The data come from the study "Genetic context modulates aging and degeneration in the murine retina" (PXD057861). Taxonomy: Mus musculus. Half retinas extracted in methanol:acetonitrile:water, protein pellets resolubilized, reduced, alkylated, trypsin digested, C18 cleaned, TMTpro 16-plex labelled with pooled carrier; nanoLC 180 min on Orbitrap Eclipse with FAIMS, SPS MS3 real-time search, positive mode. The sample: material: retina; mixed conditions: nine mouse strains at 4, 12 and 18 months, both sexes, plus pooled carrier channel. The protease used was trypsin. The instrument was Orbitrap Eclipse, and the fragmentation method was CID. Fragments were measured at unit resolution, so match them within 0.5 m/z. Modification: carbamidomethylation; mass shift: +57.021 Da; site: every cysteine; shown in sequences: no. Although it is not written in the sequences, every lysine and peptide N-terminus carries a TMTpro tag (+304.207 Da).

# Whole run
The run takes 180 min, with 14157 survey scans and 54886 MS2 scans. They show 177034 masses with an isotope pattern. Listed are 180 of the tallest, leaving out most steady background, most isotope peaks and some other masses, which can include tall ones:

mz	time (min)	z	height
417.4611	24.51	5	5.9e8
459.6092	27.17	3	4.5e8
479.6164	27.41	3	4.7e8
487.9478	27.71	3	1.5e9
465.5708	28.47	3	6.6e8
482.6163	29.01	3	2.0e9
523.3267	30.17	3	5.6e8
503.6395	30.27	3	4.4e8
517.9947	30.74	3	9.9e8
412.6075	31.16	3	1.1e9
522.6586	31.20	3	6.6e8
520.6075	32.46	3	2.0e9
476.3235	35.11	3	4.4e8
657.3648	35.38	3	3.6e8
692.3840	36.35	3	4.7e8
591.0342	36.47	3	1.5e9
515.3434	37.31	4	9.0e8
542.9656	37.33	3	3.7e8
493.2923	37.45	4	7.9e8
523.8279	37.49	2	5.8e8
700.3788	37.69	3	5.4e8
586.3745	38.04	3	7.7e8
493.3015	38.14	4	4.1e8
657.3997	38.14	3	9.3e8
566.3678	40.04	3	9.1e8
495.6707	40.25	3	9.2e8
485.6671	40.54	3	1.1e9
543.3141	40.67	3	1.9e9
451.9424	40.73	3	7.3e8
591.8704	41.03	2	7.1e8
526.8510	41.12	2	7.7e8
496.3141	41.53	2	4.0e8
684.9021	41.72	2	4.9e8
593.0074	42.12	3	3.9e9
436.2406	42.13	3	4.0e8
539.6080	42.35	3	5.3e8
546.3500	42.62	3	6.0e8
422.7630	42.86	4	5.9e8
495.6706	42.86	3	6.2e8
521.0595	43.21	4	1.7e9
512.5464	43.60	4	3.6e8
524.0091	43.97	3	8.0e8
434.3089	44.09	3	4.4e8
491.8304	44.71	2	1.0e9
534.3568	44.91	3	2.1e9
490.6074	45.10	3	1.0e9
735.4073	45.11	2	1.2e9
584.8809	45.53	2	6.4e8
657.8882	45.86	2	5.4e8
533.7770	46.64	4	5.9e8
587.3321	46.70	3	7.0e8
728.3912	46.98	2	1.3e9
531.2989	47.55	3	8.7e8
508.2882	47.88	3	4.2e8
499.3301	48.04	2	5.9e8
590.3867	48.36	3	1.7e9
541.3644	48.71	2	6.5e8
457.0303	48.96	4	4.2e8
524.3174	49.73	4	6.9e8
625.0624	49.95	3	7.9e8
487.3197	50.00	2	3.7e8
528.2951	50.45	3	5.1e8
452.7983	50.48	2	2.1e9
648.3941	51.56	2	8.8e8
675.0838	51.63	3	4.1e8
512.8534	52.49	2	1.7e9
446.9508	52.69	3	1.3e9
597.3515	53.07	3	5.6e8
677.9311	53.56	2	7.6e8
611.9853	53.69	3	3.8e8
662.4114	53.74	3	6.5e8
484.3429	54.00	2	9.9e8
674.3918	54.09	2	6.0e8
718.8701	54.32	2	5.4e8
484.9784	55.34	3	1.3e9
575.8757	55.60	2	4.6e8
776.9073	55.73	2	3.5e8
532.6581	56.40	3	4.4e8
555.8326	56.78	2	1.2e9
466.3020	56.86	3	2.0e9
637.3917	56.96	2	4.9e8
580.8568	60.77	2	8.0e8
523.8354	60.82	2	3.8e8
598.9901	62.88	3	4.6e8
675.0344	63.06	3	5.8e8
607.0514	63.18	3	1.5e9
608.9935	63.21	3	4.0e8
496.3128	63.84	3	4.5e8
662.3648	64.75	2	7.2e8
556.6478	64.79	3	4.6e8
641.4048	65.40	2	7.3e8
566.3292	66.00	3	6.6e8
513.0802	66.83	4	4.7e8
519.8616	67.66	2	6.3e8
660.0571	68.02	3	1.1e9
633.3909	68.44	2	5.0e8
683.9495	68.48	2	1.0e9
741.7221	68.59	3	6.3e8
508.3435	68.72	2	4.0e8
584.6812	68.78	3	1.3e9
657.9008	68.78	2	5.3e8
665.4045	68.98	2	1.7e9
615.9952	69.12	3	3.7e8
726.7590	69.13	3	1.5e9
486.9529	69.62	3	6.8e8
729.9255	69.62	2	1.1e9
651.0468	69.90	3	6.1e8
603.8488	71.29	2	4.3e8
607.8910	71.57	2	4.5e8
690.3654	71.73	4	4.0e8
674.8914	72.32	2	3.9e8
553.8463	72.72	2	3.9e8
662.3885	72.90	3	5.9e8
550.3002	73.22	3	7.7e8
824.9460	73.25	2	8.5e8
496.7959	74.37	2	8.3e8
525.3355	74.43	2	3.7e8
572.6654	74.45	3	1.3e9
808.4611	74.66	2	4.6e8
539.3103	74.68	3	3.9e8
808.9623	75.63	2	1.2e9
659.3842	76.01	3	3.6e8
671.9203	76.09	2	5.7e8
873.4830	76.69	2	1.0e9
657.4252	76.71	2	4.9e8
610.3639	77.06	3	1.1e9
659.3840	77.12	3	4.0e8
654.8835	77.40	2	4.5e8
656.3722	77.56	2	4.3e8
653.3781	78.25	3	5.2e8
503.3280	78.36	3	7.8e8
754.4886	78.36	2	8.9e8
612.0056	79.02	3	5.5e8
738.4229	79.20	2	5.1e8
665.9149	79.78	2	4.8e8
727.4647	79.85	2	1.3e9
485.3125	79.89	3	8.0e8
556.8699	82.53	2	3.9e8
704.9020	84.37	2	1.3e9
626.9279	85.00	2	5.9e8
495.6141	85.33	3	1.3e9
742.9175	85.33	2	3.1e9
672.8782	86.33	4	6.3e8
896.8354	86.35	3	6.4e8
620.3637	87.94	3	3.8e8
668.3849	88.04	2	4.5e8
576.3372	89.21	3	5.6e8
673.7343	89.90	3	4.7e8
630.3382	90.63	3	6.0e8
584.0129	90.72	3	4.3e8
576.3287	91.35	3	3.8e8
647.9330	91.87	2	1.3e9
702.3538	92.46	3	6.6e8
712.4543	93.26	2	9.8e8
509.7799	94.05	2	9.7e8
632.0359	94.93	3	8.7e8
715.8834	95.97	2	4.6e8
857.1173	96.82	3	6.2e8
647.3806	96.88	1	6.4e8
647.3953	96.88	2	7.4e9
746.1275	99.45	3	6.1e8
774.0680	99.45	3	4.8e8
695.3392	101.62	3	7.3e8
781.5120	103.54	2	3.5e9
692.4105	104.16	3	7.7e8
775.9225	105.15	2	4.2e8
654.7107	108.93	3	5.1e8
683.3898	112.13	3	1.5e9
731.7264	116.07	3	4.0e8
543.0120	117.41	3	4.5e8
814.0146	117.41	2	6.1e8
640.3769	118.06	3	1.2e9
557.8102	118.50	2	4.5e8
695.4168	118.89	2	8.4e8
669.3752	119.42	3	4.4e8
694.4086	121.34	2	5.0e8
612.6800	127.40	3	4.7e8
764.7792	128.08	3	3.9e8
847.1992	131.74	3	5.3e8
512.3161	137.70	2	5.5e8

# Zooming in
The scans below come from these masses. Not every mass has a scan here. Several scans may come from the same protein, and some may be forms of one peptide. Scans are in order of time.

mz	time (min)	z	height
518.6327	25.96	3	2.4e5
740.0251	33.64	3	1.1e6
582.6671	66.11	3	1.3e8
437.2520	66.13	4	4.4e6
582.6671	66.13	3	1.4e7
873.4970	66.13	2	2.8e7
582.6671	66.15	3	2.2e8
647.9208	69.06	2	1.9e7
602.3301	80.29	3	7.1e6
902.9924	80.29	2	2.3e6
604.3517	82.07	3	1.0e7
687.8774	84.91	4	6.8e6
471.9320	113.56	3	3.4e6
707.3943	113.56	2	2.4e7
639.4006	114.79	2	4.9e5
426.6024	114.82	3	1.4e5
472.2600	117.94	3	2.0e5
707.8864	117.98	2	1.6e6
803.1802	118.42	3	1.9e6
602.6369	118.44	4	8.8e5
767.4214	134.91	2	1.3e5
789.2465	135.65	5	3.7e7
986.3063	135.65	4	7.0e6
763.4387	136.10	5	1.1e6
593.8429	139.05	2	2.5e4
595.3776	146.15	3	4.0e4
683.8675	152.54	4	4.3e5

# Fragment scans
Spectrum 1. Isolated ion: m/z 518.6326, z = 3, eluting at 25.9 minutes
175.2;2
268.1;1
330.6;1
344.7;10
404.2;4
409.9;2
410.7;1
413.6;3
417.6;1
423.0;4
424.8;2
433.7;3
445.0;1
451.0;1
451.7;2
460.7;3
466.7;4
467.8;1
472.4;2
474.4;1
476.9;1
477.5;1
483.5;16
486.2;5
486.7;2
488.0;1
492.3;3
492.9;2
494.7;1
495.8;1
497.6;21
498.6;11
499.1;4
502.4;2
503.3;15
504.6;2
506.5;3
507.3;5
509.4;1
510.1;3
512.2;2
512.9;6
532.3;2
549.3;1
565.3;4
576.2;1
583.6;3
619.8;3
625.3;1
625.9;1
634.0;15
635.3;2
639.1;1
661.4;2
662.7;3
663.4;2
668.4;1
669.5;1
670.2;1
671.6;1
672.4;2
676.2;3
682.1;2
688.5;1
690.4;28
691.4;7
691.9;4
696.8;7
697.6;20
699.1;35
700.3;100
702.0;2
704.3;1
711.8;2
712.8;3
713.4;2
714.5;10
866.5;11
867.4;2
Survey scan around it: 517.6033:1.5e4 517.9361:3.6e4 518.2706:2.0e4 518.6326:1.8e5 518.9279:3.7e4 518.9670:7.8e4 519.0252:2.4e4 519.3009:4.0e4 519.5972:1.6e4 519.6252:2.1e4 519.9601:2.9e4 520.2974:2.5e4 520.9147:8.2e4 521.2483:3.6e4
Peptide: VQRPGEASHLR, 99%
From: Myotubularin-related protein 5 (Sbf1, Q6ZPE2)
Identified fragments:
m/z 175.2: y1
m/z 866.5: y8
m/z 433.7: y8 2+
m/z 404.2: b1
m/z 344.7: b3 2+
m/z 486.2: b6 2+
m/z 634.0: b9 2+
m/z 690.4: b10 2+
m/z 867.4: y8 iso1

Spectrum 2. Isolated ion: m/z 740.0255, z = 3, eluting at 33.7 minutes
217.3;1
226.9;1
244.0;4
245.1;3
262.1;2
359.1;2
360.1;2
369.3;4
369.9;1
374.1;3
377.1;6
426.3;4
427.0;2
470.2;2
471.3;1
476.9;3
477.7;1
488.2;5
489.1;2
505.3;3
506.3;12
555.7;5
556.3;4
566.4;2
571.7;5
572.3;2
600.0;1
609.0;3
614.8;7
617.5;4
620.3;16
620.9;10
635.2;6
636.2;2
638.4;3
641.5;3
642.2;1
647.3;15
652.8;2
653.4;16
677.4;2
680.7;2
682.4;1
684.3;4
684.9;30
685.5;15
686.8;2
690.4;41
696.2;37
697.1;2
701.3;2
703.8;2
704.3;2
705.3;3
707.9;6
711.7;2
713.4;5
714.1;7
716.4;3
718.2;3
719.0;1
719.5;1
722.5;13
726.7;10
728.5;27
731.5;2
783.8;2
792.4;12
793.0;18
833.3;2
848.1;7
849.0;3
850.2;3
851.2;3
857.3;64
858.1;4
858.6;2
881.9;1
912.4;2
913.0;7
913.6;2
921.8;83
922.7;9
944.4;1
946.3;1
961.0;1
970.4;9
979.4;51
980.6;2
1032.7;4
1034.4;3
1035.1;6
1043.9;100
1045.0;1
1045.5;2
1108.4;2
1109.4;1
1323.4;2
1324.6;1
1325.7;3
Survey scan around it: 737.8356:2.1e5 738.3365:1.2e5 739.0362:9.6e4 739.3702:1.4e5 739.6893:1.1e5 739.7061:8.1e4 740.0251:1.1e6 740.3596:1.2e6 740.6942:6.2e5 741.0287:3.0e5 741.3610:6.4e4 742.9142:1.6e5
Peptide: KNTGTEETNEEDEN, 99%
From: Guanylate cyclase soluble subunit beta-1 (Gucy1b1, O54865)
Identified fragments:
m/z 377.1: y3
m/z 506.3: y4
m/z 635.2: y5
m/z 850.2: y7
m/z 979.4: y8
m/z 369.3: b1 2+
m/z 476.9: b3 2+
m/z 505.3: b4 2+
m/z 620.3: b6 2+
m/z 684.9: b7 2+
m/z 792.4: b9 2+
m/z 857.3: b10 2+
m/z 921.8: b11 2+
m/z 1043.9: b13 2+
m/z 244.0: y2-H2O
m/z 359.1: y3-H2O
m/z 488.2: y4-H2O
m/z 726.7: b8-H2O 2+
m/z 970.4: b12-H2O 2+ or b12-NH3 2+
m/z 489.1: y4-H2O iso1
m/z 636.2: y5 iso1

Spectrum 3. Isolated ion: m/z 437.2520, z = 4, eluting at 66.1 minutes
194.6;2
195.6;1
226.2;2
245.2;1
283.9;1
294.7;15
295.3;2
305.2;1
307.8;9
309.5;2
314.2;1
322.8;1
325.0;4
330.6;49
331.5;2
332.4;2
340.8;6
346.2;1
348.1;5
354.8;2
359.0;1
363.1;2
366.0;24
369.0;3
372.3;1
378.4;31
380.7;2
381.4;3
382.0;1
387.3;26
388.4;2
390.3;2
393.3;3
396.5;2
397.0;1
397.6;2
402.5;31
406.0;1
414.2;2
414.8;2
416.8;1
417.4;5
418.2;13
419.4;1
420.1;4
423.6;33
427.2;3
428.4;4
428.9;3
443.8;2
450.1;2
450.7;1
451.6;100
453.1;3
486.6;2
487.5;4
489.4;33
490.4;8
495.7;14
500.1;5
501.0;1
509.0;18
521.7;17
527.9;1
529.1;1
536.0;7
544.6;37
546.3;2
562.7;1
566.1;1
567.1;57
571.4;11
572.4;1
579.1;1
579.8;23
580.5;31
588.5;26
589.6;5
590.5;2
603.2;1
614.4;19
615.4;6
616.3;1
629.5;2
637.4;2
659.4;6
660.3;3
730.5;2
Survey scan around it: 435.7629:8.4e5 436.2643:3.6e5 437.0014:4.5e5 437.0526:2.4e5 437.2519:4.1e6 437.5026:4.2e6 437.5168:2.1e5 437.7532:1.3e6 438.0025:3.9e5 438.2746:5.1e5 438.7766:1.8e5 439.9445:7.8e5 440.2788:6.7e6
Peptide: IAVAAQNCYK, 99%
From: Triosephosphate isomerase (Tpi1, P17751)
Identified fragments:
m/z 451.6: y1
m/z 614.4: y2
m/z 307.8: y2 2+
m/z 509.0: y5 2+
m/z 544.6: y6 2+
m/z 579.8: y7 2+
m/z 629.5: y8 2+
m/z 418.2: b1
m/z 489.4: b2
m/z 588.5: b3
m/z 294.7: b3 2+
m/z 659.4: b4
m/z 366.0: b5 2+
m/z 567.1: b8 2+
m/z 390.3: a1
m/z 419.4: b1 iso1
m/z 490.4: b2 iso1
m/z 589.6: b3 iso1
m/z 615.4: y2 iso1
m/z 660.3: b4 iso1

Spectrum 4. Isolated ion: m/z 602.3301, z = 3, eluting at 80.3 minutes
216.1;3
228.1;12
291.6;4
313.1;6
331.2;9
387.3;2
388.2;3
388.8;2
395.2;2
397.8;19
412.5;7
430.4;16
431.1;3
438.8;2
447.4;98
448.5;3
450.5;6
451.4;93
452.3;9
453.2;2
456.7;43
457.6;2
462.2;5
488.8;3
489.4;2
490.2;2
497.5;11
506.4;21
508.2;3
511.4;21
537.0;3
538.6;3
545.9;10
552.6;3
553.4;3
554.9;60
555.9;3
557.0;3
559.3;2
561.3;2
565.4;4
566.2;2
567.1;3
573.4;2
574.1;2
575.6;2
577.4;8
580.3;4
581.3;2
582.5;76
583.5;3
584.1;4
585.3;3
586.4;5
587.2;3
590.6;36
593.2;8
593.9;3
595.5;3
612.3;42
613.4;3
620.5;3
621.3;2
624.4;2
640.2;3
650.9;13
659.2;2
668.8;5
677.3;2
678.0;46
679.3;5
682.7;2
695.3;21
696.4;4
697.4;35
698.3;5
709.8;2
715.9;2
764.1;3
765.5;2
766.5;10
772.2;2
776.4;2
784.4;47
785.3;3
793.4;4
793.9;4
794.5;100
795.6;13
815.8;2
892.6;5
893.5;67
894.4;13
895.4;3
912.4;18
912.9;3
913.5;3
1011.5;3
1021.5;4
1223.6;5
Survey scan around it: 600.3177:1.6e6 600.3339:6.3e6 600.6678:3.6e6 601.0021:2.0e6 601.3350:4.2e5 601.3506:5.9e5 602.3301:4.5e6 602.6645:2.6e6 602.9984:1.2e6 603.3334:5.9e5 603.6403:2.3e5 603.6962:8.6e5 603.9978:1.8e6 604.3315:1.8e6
Peptide: FGDAVVQSDMK, 99%
From: Heat shock 70 kDa protein 1A (Hspa1a, Q61696) (or a close relative)
Identified fragments:
m/z 451.4: y1
m/z 582.5: y2
m/z 697.4: y3
m/z 784.4: y4
m/z 912.4: y5
m/z 456.7: y5 2+
m/z 1011.5: y6
m/z 506.4: y6 2+
m/z 624.4: b3
m/z 695.3: b4
m/z 794.5: b5
m/z 397.8: b5 2+
m/z 893.5: b6
m/z 447.4: b6 2+
m/z 1021.5: b7
m/z 511.4: b7 2+
m/z 554.9: b8 2+
m/z 1223.6: b9
m/z 612.3: b9 2+
m/z 766.5: y4-H2O
m/z 497.5: y6-H2O 2+
m/z 545.9: b8-H2O 2+
m/z 583.5: y2 iso1
m/z 696.4: b4 iso1
m/z 698.3: y3 iso1
m/z 785.3: y4 iso1
m/z 795.6: b5 iso1
m/z 894.4: b6 iso1

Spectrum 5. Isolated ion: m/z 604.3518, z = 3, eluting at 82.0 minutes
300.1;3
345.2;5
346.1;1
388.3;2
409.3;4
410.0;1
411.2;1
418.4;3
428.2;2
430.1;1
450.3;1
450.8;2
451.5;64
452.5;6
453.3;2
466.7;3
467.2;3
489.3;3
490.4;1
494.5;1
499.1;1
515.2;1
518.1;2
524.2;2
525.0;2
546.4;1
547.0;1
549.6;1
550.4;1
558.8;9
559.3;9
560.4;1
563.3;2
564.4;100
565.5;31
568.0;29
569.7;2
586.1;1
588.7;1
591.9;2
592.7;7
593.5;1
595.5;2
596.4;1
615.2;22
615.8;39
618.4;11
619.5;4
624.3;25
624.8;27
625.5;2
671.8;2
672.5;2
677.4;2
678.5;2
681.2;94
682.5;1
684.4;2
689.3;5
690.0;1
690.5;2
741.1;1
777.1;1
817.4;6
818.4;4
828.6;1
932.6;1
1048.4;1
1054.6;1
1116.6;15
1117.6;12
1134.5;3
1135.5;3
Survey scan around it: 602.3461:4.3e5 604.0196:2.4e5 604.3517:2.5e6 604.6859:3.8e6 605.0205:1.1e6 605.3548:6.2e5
Peptide: LAEAQDDSILK, 99%
From: ATP synthase F(0) complex subunit e, mitochondrial (Atp5me, Q06185)
Identified fragments:
m/z 451.5: y1
m/z 564.4: y2
m/z 677.4: y3
m/z 418.4: b1
m/z 489.3: b2
m/z 618.4: b3
m/z 689.3: b4
m/z 817.4: b5
m/z 409.3: b5 2+
m/z 466.7: b6 2+
m/z 524.2: b7 2+
m/z 1134.5: b8
m/z 568.0: b8 2+
m/z 624.3: b9 2+
m/z 681.2: b10 2+
m/z 1116.6: b8-H2O
m/z 558.8: b8-H2O 2+
m/z 615.2: b9-H2O 2+
m/z 671.8: b10-H2O 2+
m/z 452.5: y1 iso1
m/z 490.4: b2 iso1
m/z 565.5: y2 iso1
m/z 619.5: b3 iso1
m/z 818.4: b5 iso1
m/z 1117.6: b8-H2O iso1
m/z 1135.5: b8 iso1

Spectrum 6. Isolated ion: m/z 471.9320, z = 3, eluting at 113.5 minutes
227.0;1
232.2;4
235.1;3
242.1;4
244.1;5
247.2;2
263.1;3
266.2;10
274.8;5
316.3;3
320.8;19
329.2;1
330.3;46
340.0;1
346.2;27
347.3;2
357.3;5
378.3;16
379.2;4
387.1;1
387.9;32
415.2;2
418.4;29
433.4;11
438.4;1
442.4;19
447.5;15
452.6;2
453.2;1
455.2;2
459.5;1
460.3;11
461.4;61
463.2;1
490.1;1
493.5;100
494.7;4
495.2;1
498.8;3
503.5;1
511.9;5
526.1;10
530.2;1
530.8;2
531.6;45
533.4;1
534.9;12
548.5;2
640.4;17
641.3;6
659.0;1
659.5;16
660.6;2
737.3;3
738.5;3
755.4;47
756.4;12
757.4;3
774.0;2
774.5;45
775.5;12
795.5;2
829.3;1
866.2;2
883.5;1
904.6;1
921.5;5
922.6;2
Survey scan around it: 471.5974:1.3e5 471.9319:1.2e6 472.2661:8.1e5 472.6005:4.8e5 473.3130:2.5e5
Peptide: LLQDFFNGR, 99%
From: Heat shock 70 kDa protein 1A (Hspa1a, Q61696) (or a close relative)
Identified fragments:
m/z 232.2: y2
m/z 346.2: y3
m/z 493.5: y4
m/z 247.2: y4 2+
m/z 640.4: y5
m/z 320.8: y5 2+
m/z 755.4: y6
m/z 378.3: y6 2+
m/z 442.4: y7 2+
m/z 498.8: y8 2+
m/z 418.4: b1
m/z 531.6: b2
m/z 266.2: b2 2+
m/z 659.5: b3
m/z 330.3: b3 2+
m/z 774.5: b4
m/z 387.9: b4 2+
m/z 921.5: b5
m/z 461.4: b5 2+
m/z 534.9: b6 2+
m/z 433.4: y7-H2O 2+
m/z 526.1: b6-H2O 2+
m/z 641.3: y5 iso1
m/z 660.6: b3 iso1
m/z 756.4: y6 iso1
m/z 775.5: b4 iso1
m/z 922.6: b5 iso1

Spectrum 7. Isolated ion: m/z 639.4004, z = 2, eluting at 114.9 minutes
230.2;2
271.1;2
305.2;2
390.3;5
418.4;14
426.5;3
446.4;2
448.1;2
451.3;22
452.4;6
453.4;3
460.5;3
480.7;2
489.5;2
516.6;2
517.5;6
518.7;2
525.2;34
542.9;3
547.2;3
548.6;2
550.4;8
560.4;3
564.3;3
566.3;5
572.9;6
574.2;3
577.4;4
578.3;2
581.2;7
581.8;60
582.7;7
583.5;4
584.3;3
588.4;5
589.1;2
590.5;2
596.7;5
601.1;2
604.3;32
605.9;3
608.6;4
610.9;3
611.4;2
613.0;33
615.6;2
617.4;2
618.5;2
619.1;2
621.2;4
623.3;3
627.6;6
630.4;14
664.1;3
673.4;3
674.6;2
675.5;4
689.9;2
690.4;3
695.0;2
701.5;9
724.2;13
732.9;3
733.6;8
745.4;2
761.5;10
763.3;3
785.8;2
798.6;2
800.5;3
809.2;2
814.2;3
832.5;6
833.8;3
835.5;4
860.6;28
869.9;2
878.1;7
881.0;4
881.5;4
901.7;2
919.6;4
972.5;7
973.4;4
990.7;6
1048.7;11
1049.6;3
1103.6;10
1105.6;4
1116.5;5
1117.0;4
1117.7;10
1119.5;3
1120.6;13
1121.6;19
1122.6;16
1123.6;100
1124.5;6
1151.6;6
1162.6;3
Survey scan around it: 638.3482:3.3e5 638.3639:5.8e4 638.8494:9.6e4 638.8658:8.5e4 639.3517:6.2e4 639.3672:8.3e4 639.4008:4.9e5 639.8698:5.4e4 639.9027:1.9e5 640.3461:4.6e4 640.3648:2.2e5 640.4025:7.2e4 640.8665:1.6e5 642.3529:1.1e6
Peptide: LVALMSAIR, 90%
From: Leukotriene A-4 hydrolase (Lta4h, P24527)
Identified fragments:
m/z 577.4: y5
m/z 690.4: y6
m/z 761.5: y7
m/z 860.6: y8
m/z 418.4: b1
m/z 517.5: b2
m/z 588.4: b3
m/z 701.5: b4
m/z 832.5: b5
m/z 919.6: b6
m/z 990.7: b7
m/z 1103.6: b8
m/z 972.5: b7-H2O
m/z 390.3: a1
m/z 560.4: a3
m/z 630.4: parent-H2O 2+
m/z 973.4: b7-H2O iso1

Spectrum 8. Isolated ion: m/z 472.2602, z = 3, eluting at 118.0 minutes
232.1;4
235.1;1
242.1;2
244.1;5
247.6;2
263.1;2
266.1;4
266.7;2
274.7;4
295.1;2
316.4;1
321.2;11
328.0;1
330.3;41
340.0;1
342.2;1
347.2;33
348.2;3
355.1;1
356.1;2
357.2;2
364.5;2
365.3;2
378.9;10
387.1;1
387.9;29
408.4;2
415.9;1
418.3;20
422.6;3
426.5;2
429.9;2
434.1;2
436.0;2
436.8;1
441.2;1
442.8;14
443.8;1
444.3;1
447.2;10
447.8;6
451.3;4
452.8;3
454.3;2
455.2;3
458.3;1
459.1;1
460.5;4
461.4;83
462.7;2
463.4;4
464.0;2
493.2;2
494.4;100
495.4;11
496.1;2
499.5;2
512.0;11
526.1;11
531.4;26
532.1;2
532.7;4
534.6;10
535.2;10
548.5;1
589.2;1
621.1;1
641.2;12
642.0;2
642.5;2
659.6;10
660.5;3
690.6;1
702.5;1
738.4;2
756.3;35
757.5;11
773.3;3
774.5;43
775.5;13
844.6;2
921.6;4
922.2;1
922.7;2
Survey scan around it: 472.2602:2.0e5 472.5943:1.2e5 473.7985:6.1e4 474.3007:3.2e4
Relative to scan 6, the neutral mass is about 0.98 Da heavier. Shared peaks include that scan's b4, b4 2+, b5, b5 2+, b6 2+, y2, y5 2+ and y7 2+.
Peptide: LLQDFFN[+0.9840]GR, 95%
From: Heat shock 70 kDa protein 1A (Hspa1a, Q61696) (or a close relative)
Identified fragments:
m/z 232.1: y2
m/z 347.2: y3
m/z 494.4: y4
m/z 641.2: y5
m/z 321.2: y5 2+
m/z 756.3: y6
m/z 442.8: y7 2+
m/z 499.5: y8 2+
m/z 418.3: b1
m/z 531.4: b2
m/z 659.6: b3
m/z 774.5: b4
m/z 387.9: b4 2+
m/z 921.6: b5
m/z 461.4: b5 2+
m/z 535.2: b6 2+
m/z 526.1: b6-H2O 2+
m/z 330.3: b3 2+ or y3-NH3
m/z 378.9: y6 2+ or b4-H2O 2+
m/z 495.4: y4 iso1
m/z 660.5: b3 iso1
m/z 757.5: y6 iso1
m/z 775.5: b4 iso1

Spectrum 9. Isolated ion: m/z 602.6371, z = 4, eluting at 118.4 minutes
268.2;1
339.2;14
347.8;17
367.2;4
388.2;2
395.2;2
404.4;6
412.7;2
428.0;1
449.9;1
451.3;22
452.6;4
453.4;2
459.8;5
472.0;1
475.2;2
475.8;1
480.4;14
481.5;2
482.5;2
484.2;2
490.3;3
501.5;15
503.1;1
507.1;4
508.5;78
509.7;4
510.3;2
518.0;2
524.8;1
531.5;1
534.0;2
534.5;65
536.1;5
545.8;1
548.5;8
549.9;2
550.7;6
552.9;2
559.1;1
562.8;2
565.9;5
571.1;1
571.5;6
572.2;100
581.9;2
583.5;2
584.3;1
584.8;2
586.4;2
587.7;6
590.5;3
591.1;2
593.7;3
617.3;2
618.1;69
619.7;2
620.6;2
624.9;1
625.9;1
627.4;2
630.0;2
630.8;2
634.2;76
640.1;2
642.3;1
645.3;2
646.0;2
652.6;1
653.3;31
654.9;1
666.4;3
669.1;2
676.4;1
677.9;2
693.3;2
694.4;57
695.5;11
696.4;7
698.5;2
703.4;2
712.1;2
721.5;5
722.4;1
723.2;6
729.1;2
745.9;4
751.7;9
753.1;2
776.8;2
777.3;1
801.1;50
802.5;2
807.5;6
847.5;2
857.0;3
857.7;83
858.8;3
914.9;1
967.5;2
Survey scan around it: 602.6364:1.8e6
Peptide: GLIDVKPLGVIWGK, 99%
From: Ubiquitin-like domain-containing CTD phosphatase 1 (Ublcp1, Q8BGR9)
Identified fragments:
m/z 451.3: y1
m/z 508.5: y2
m/z 694.4: y3
m/z 347.8: y3 2+
m/z 807.5: y4
m/z 475.2: b2
m/z 802.5: b5
m/z 618.1: b6 2+
m/z 666.4: b7 2+
m/z 723.2: b8 2+
m/z 751.7: b9 2+
m/z 801.1: b10 2+
m/z 857.7: b11 2+
m/z 695.5: y3 iso1

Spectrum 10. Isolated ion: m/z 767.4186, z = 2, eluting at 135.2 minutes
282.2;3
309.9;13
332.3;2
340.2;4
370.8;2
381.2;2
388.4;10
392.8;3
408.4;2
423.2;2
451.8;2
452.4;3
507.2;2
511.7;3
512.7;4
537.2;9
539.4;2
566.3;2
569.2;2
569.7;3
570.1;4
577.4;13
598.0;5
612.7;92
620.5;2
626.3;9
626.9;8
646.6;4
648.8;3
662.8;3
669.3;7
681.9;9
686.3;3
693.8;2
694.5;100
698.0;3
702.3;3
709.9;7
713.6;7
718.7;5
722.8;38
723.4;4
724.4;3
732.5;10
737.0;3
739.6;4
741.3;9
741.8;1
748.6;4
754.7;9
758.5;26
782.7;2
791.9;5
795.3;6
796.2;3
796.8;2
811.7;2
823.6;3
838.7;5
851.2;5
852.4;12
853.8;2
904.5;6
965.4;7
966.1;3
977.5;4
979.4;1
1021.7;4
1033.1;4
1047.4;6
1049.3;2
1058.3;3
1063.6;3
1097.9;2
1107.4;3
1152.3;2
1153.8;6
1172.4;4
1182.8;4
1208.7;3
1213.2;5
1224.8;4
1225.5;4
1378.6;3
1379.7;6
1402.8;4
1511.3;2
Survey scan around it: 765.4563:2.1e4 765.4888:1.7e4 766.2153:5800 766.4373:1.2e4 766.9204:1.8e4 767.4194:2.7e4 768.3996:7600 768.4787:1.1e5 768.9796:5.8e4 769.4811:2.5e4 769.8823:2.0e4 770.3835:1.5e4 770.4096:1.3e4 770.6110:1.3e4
Peptide: YSALIIGMAYGA, 90%
From: ATP synthase F(0) complex subunit e, mitochondrial (Atp5me, Q06185)
Identified fragments:
m/z 309.9: y3
m/z 381.2: y4
m/z 569.2: y6
m/z 795.3: y8
m/z 979.4: y10
m/z 626.3: b3
m/z 852.4: b5
m/z 965.4: b6
m/z 537.2: b2-H2O
m/z 758.5: parent-H2O 2+
m/z 796.2: y8 iso1

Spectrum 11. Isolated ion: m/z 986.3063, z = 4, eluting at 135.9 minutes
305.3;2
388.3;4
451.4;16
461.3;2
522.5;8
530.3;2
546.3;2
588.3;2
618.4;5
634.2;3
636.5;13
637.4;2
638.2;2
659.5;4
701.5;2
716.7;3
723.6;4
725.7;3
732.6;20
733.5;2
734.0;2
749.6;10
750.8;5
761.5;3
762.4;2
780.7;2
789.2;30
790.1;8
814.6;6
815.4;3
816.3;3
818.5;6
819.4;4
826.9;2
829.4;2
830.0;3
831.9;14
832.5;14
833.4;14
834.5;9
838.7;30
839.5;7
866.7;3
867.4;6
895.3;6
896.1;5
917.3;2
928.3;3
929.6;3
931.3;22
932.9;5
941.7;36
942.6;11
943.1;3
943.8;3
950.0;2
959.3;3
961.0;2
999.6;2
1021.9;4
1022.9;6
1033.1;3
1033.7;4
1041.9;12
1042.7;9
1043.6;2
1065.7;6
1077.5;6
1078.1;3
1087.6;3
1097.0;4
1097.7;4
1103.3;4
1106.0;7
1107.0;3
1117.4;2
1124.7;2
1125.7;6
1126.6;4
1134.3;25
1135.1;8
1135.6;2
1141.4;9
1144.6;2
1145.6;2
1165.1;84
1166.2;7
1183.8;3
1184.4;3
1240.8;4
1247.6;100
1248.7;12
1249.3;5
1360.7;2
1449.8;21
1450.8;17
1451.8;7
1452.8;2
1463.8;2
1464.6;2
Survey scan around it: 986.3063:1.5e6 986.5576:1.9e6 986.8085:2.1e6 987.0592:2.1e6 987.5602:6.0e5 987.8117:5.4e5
Peptide: ELASQPDVDGFLVGGASLKPEFVDIINAK, 99%
From: Triosephosphate isomerase (Tpi1, P17751)
Identified fragments:
m/z 451.4: y1
m/z 522.5: y2
m/z 636.5: y3
m/z 749.6: y4
m/z 1449.8: y10
m/z 941.7: y11 2+
m/z 1041.9: y13 2+
m/z 1134.3: y16 2+
m/z 1183.8: y17 2+
m/z 1144.6: b8
m/z 1463.8: b11
m/z 789.2: b12 2+
m/z 838.7: b13 2+
m/z 931.3: b16 2+
m/z 1247.6: b19 2+
m/z 732.6: y4-NH3 or b11 2+
m/z 637.4: y3 iso1
m/z 750.8: y4 iso1
m/z 1145.6: b8 iso1
m/z 1450.8: y10 iso1

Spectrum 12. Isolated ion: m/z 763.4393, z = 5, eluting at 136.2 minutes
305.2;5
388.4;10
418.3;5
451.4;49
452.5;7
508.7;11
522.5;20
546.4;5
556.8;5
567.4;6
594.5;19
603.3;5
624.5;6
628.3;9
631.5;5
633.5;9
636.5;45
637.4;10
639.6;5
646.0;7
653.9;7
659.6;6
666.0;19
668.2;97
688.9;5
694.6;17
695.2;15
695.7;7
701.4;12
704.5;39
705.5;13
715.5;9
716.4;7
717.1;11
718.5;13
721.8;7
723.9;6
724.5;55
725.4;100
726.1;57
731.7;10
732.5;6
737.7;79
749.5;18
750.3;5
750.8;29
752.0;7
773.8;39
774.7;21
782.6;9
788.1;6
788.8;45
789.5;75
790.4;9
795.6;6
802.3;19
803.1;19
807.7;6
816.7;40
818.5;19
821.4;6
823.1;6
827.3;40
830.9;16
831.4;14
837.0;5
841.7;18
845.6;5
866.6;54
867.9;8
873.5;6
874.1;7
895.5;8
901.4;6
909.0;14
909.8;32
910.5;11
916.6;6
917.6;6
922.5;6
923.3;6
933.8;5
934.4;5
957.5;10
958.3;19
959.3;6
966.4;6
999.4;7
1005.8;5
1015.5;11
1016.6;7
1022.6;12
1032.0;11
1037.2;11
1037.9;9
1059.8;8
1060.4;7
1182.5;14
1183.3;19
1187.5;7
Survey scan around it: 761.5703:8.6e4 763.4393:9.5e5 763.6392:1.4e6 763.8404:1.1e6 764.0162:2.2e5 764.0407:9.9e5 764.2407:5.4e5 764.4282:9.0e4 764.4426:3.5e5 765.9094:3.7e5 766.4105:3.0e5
Compared with scan 11, this peptide measures about 129.04 Da lighter. The peaks in common include scan 11's y1, y2, y3 and y4. Shifted by that mass, divided by the ion's charge: that scan's b8 to 1015.5 (b7 here), b16 2+ to 866.6 (b15 2+ here).
Peptide: LASQPDVDGFLVGGASLKPEFVDIINAK, 99%
From: Triosephosphate isomerase (Tpi1, P17751)
Identified fragments:
m/z 451.4: y1
m/z 522.5: y2
m/z 636.5: y3
m/z 749.5: y4
m/z 725.4: y10 2+
m/z 737.7: y15 3+
m/z 827.3: y18 3+
m/z 418.3: b1
m/z 704.5: b4
m/z 916.6: b6
m/z 1015.5: b7
m/z 830.9: b14 2+
m/z 866.6: b15 2+
m/z 909.8: b16 2+
m/z 1059.8: y7-NH3
m/z 452.5: y1 iso1
m/z 637.4: y3 iso1
m/z 705.5: b4 iso1
m/z 1016.6: b7 iso1

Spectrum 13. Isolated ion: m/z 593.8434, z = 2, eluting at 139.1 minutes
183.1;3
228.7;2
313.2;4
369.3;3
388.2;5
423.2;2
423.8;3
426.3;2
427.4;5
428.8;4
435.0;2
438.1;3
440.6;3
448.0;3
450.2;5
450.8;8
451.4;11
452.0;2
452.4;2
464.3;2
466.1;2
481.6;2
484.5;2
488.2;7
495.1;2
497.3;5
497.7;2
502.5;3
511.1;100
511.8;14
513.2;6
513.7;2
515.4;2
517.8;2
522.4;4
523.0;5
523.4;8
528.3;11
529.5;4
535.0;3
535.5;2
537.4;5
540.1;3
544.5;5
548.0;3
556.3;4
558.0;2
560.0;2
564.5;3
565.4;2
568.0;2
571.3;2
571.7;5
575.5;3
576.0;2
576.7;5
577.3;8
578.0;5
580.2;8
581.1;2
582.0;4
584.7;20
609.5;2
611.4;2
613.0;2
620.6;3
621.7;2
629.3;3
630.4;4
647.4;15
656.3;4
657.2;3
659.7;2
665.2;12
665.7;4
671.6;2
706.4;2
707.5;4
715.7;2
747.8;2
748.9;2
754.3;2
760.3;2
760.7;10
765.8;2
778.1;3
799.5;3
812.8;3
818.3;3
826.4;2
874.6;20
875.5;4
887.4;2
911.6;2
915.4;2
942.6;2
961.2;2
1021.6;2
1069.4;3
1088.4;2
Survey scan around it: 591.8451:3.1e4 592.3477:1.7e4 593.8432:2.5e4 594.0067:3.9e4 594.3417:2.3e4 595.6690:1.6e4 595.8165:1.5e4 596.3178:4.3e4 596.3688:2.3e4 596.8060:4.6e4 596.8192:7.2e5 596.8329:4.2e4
Peptide: QTLLNFF, 50% / something else, 50%
From: Protein OSCP1 (Oscp1, Q8BHW2), if the peptide is right
Identified fragments:
m/z 313.2: y2
m/z 427.4: y3
m/z 647.4: b3
m/z 760.7: b4
m/z 874.6: b5
m/z 1021.6: b6
m/z 584.7: parent-H2O 2+
m/z 875.5: b5 iso1

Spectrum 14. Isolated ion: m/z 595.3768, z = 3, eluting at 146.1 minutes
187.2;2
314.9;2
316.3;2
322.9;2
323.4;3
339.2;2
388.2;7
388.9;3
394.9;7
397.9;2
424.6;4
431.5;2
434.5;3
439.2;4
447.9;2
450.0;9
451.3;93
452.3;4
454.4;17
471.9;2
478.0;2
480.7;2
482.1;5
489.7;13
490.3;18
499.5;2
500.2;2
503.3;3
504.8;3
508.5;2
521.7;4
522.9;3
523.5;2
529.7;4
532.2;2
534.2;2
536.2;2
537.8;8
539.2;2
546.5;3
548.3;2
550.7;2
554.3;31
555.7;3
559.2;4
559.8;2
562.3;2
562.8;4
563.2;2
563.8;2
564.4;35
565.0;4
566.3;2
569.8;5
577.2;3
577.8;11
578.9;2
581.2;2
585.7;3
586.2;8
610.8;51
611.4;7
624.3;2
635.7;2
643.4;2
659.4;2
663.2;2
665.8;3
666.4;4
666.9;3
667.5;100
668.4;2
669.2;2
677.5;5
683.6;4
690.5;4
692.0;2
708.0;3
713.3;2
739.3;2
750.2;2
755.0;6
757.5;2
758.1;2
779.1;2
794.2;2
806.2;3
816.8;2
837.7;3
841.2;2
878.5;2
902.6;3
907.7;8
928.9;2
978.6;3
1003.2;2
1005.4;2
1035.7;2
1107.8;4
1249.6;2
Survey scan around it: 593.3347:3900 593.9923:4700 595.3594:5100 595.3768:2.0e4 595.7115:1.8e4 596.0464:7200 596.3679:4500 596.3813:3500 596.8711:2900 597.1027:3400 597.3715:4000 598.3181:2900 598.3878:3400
Peptide: VVQYLAELLK, 99%
From: Guanine nucleotide exchange protein SMCR8 (Smcr8, Q3UMB5)
Identified fragments:
m/z 451.3: y1
m/z 564.4: y2
m/z 677.5: y3
m/z 577.8: y7 2+
m/z 503.3: b2
m/z 454.4: b5 2+
m/z 978.6: b6
m/z 489.7: b6 2+
m/z 1107.8: b7
m/z 554.3: b7 2+
m/z 610.8: b8 2+
m/z 667.5: b9 2+
m/z 452.3: y1 iso1

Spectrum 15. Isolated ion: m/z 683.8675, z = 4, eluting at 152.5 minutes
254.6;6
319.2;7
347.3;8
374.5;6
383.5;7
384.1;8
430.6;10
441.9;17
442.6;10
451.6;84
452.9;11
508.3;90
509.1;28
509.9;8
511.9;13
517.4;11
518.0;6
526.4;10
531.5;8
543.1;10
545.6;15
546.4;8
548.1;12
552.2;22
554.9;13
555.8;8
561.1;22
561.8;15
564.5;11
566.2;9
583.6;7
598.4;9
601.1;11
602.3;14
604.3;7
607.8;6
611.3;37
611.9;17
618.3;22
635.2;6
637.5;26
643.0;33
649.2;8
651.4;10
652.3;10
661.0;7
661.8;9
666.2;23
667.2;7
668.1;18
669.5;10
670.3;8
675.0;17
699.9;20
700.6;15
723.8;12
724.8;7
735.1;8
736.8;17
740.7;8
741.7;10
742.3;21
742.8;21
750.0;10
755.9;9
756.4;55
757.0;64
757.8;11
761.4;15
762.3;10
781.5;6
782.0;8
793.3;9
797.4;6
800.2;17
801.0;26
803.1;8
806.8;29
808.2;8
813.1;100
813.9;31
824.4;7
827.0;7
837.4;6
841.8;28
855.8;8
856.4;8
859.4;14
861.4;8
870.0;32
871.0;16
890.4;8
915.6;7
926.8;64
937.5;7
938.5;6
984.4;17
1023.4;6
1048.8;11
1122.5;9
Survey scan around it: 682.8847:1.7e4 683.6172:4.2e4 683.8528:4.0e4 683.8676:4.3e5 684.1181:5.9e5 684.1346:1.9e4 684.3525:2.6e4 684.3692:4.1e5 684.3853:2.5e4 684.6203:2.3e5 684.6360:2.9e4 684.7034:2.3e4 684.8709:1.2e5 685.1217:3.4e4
Peptide: FFPYYVYNIIGGLDEEGK, 99%
From: Proteasome subunit beta type-1 (Psmb1, O09061)
Identified fragments:
m/z 451.6: y1
m/z 508.3: y2
m/z 637.5: y3
m/z 611.3: y9 2+
m/z 668.1: y10 2+
m/z 806.8: y12 2+
m/z 937.5: y14 2+
m/z 859.4: b4
m/z 643.0: b7 2+
m/z 756.4: b9 2+
m/z 813.1: b10 2+
m/z 841.8: b11 2+
m/z 870.0: b12 2+
m/z 926.8: b13 2+
m/z 984.4: b14 2+
m/z 1048.8: b15 2+
m/z 509.1: y2 iso1

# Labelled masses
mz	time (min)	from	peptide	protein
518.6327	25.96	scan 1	VQRPGEASHLR	Sbf1
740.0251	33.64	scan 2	KNTGTEETNEEDEN	Gucy1b1
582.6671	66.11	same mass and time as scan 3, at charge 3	IAVAAQNCYK	Tpi1
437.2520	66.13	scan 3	IAVAAQNCYK	Tpi1
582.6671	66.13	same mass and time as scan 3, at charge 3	IAVAAQNCYK	Tpi1
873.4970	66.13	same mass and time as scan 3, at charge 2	IAVAAQNCYK	Tpi1
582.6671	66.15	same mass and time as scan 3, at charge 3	IAVAAQNCYK	Tpi1
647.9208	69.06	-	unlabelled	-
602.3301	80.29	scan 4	FGDAVVQSDMK	Hspa1a (or a close relative)
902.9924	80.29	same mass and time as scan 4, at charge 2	FGDAVVQSDMK	Hspa1a (or a close relative)
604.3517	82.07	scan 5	LAEAQDDSILK	Atp5me
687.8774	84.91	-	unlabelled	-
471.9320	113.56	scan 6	LLQDFFNGR	Hspa1a (or a close relative)
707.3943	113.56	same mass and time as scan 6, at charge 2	LLQDFFNGR	Hspa1a (or a close relative)
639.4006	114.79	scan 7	LVALMSAIR	Lta4h
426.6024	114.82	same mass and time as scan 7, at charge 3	LVALMSAIR	Lta4h
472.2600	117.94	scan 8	LLQDFFN[+0.9840]GR	Hspa1a (or a close relative)
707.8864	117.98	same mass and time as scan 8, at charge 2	LLQDFFN[+0.9840]GR	Hspa1a (or a close relative)
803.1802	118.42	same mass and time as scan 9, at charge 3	GLIDVKPLGVIWGK	Ublcp1
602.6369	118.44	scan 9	GLIDVKPLGVIWGK	Ublcp1
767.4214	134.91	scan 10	YSALIIGMAYGA	Atp5me
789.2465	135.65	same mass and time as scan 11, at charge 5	ELASQPDVDGFLVGGASLKPEFVDIINAK	Tpi1
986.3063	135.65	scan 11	ELASQPDVDGFLVGGASLKPEFVDIINAK	Tpi1
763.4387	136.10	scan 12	LASQPDVDGFLVGGASLKPEFVDIINAK	Tpi1
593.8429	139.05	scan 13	QTLLNFF (only a guess)	Oscp1, if the peptide is right
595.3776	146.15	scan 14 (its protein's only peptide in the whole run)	VVQYLAELLK	Smcr8 (rests on one peptide)
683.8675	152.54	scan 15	FFPYYVYNIIGGLDEEGK	Psmb1

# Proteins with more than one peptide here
- Scans 3, 11 and 12: 3 peptides of Triosephosphate isomerase (Tpi1, P17751). These scans cover residues 60-69 and 220-248 of its 249 residues.
- Scans 4, 6 and 8: 2 peptides of Heat shock 70 kDa protein 1A (Hspa1a, Q61696). These scans cover residues 78-88 and 349-357 of its 641 residues. Each could also come from a close relative.
- Scans 5 and 10: 2 peptides of ATP synthase F(0) complex subunit e, mitochondrial (Atp5me, Q06185). These scans cover residues 16-27 and 61-71 of its 71 residues.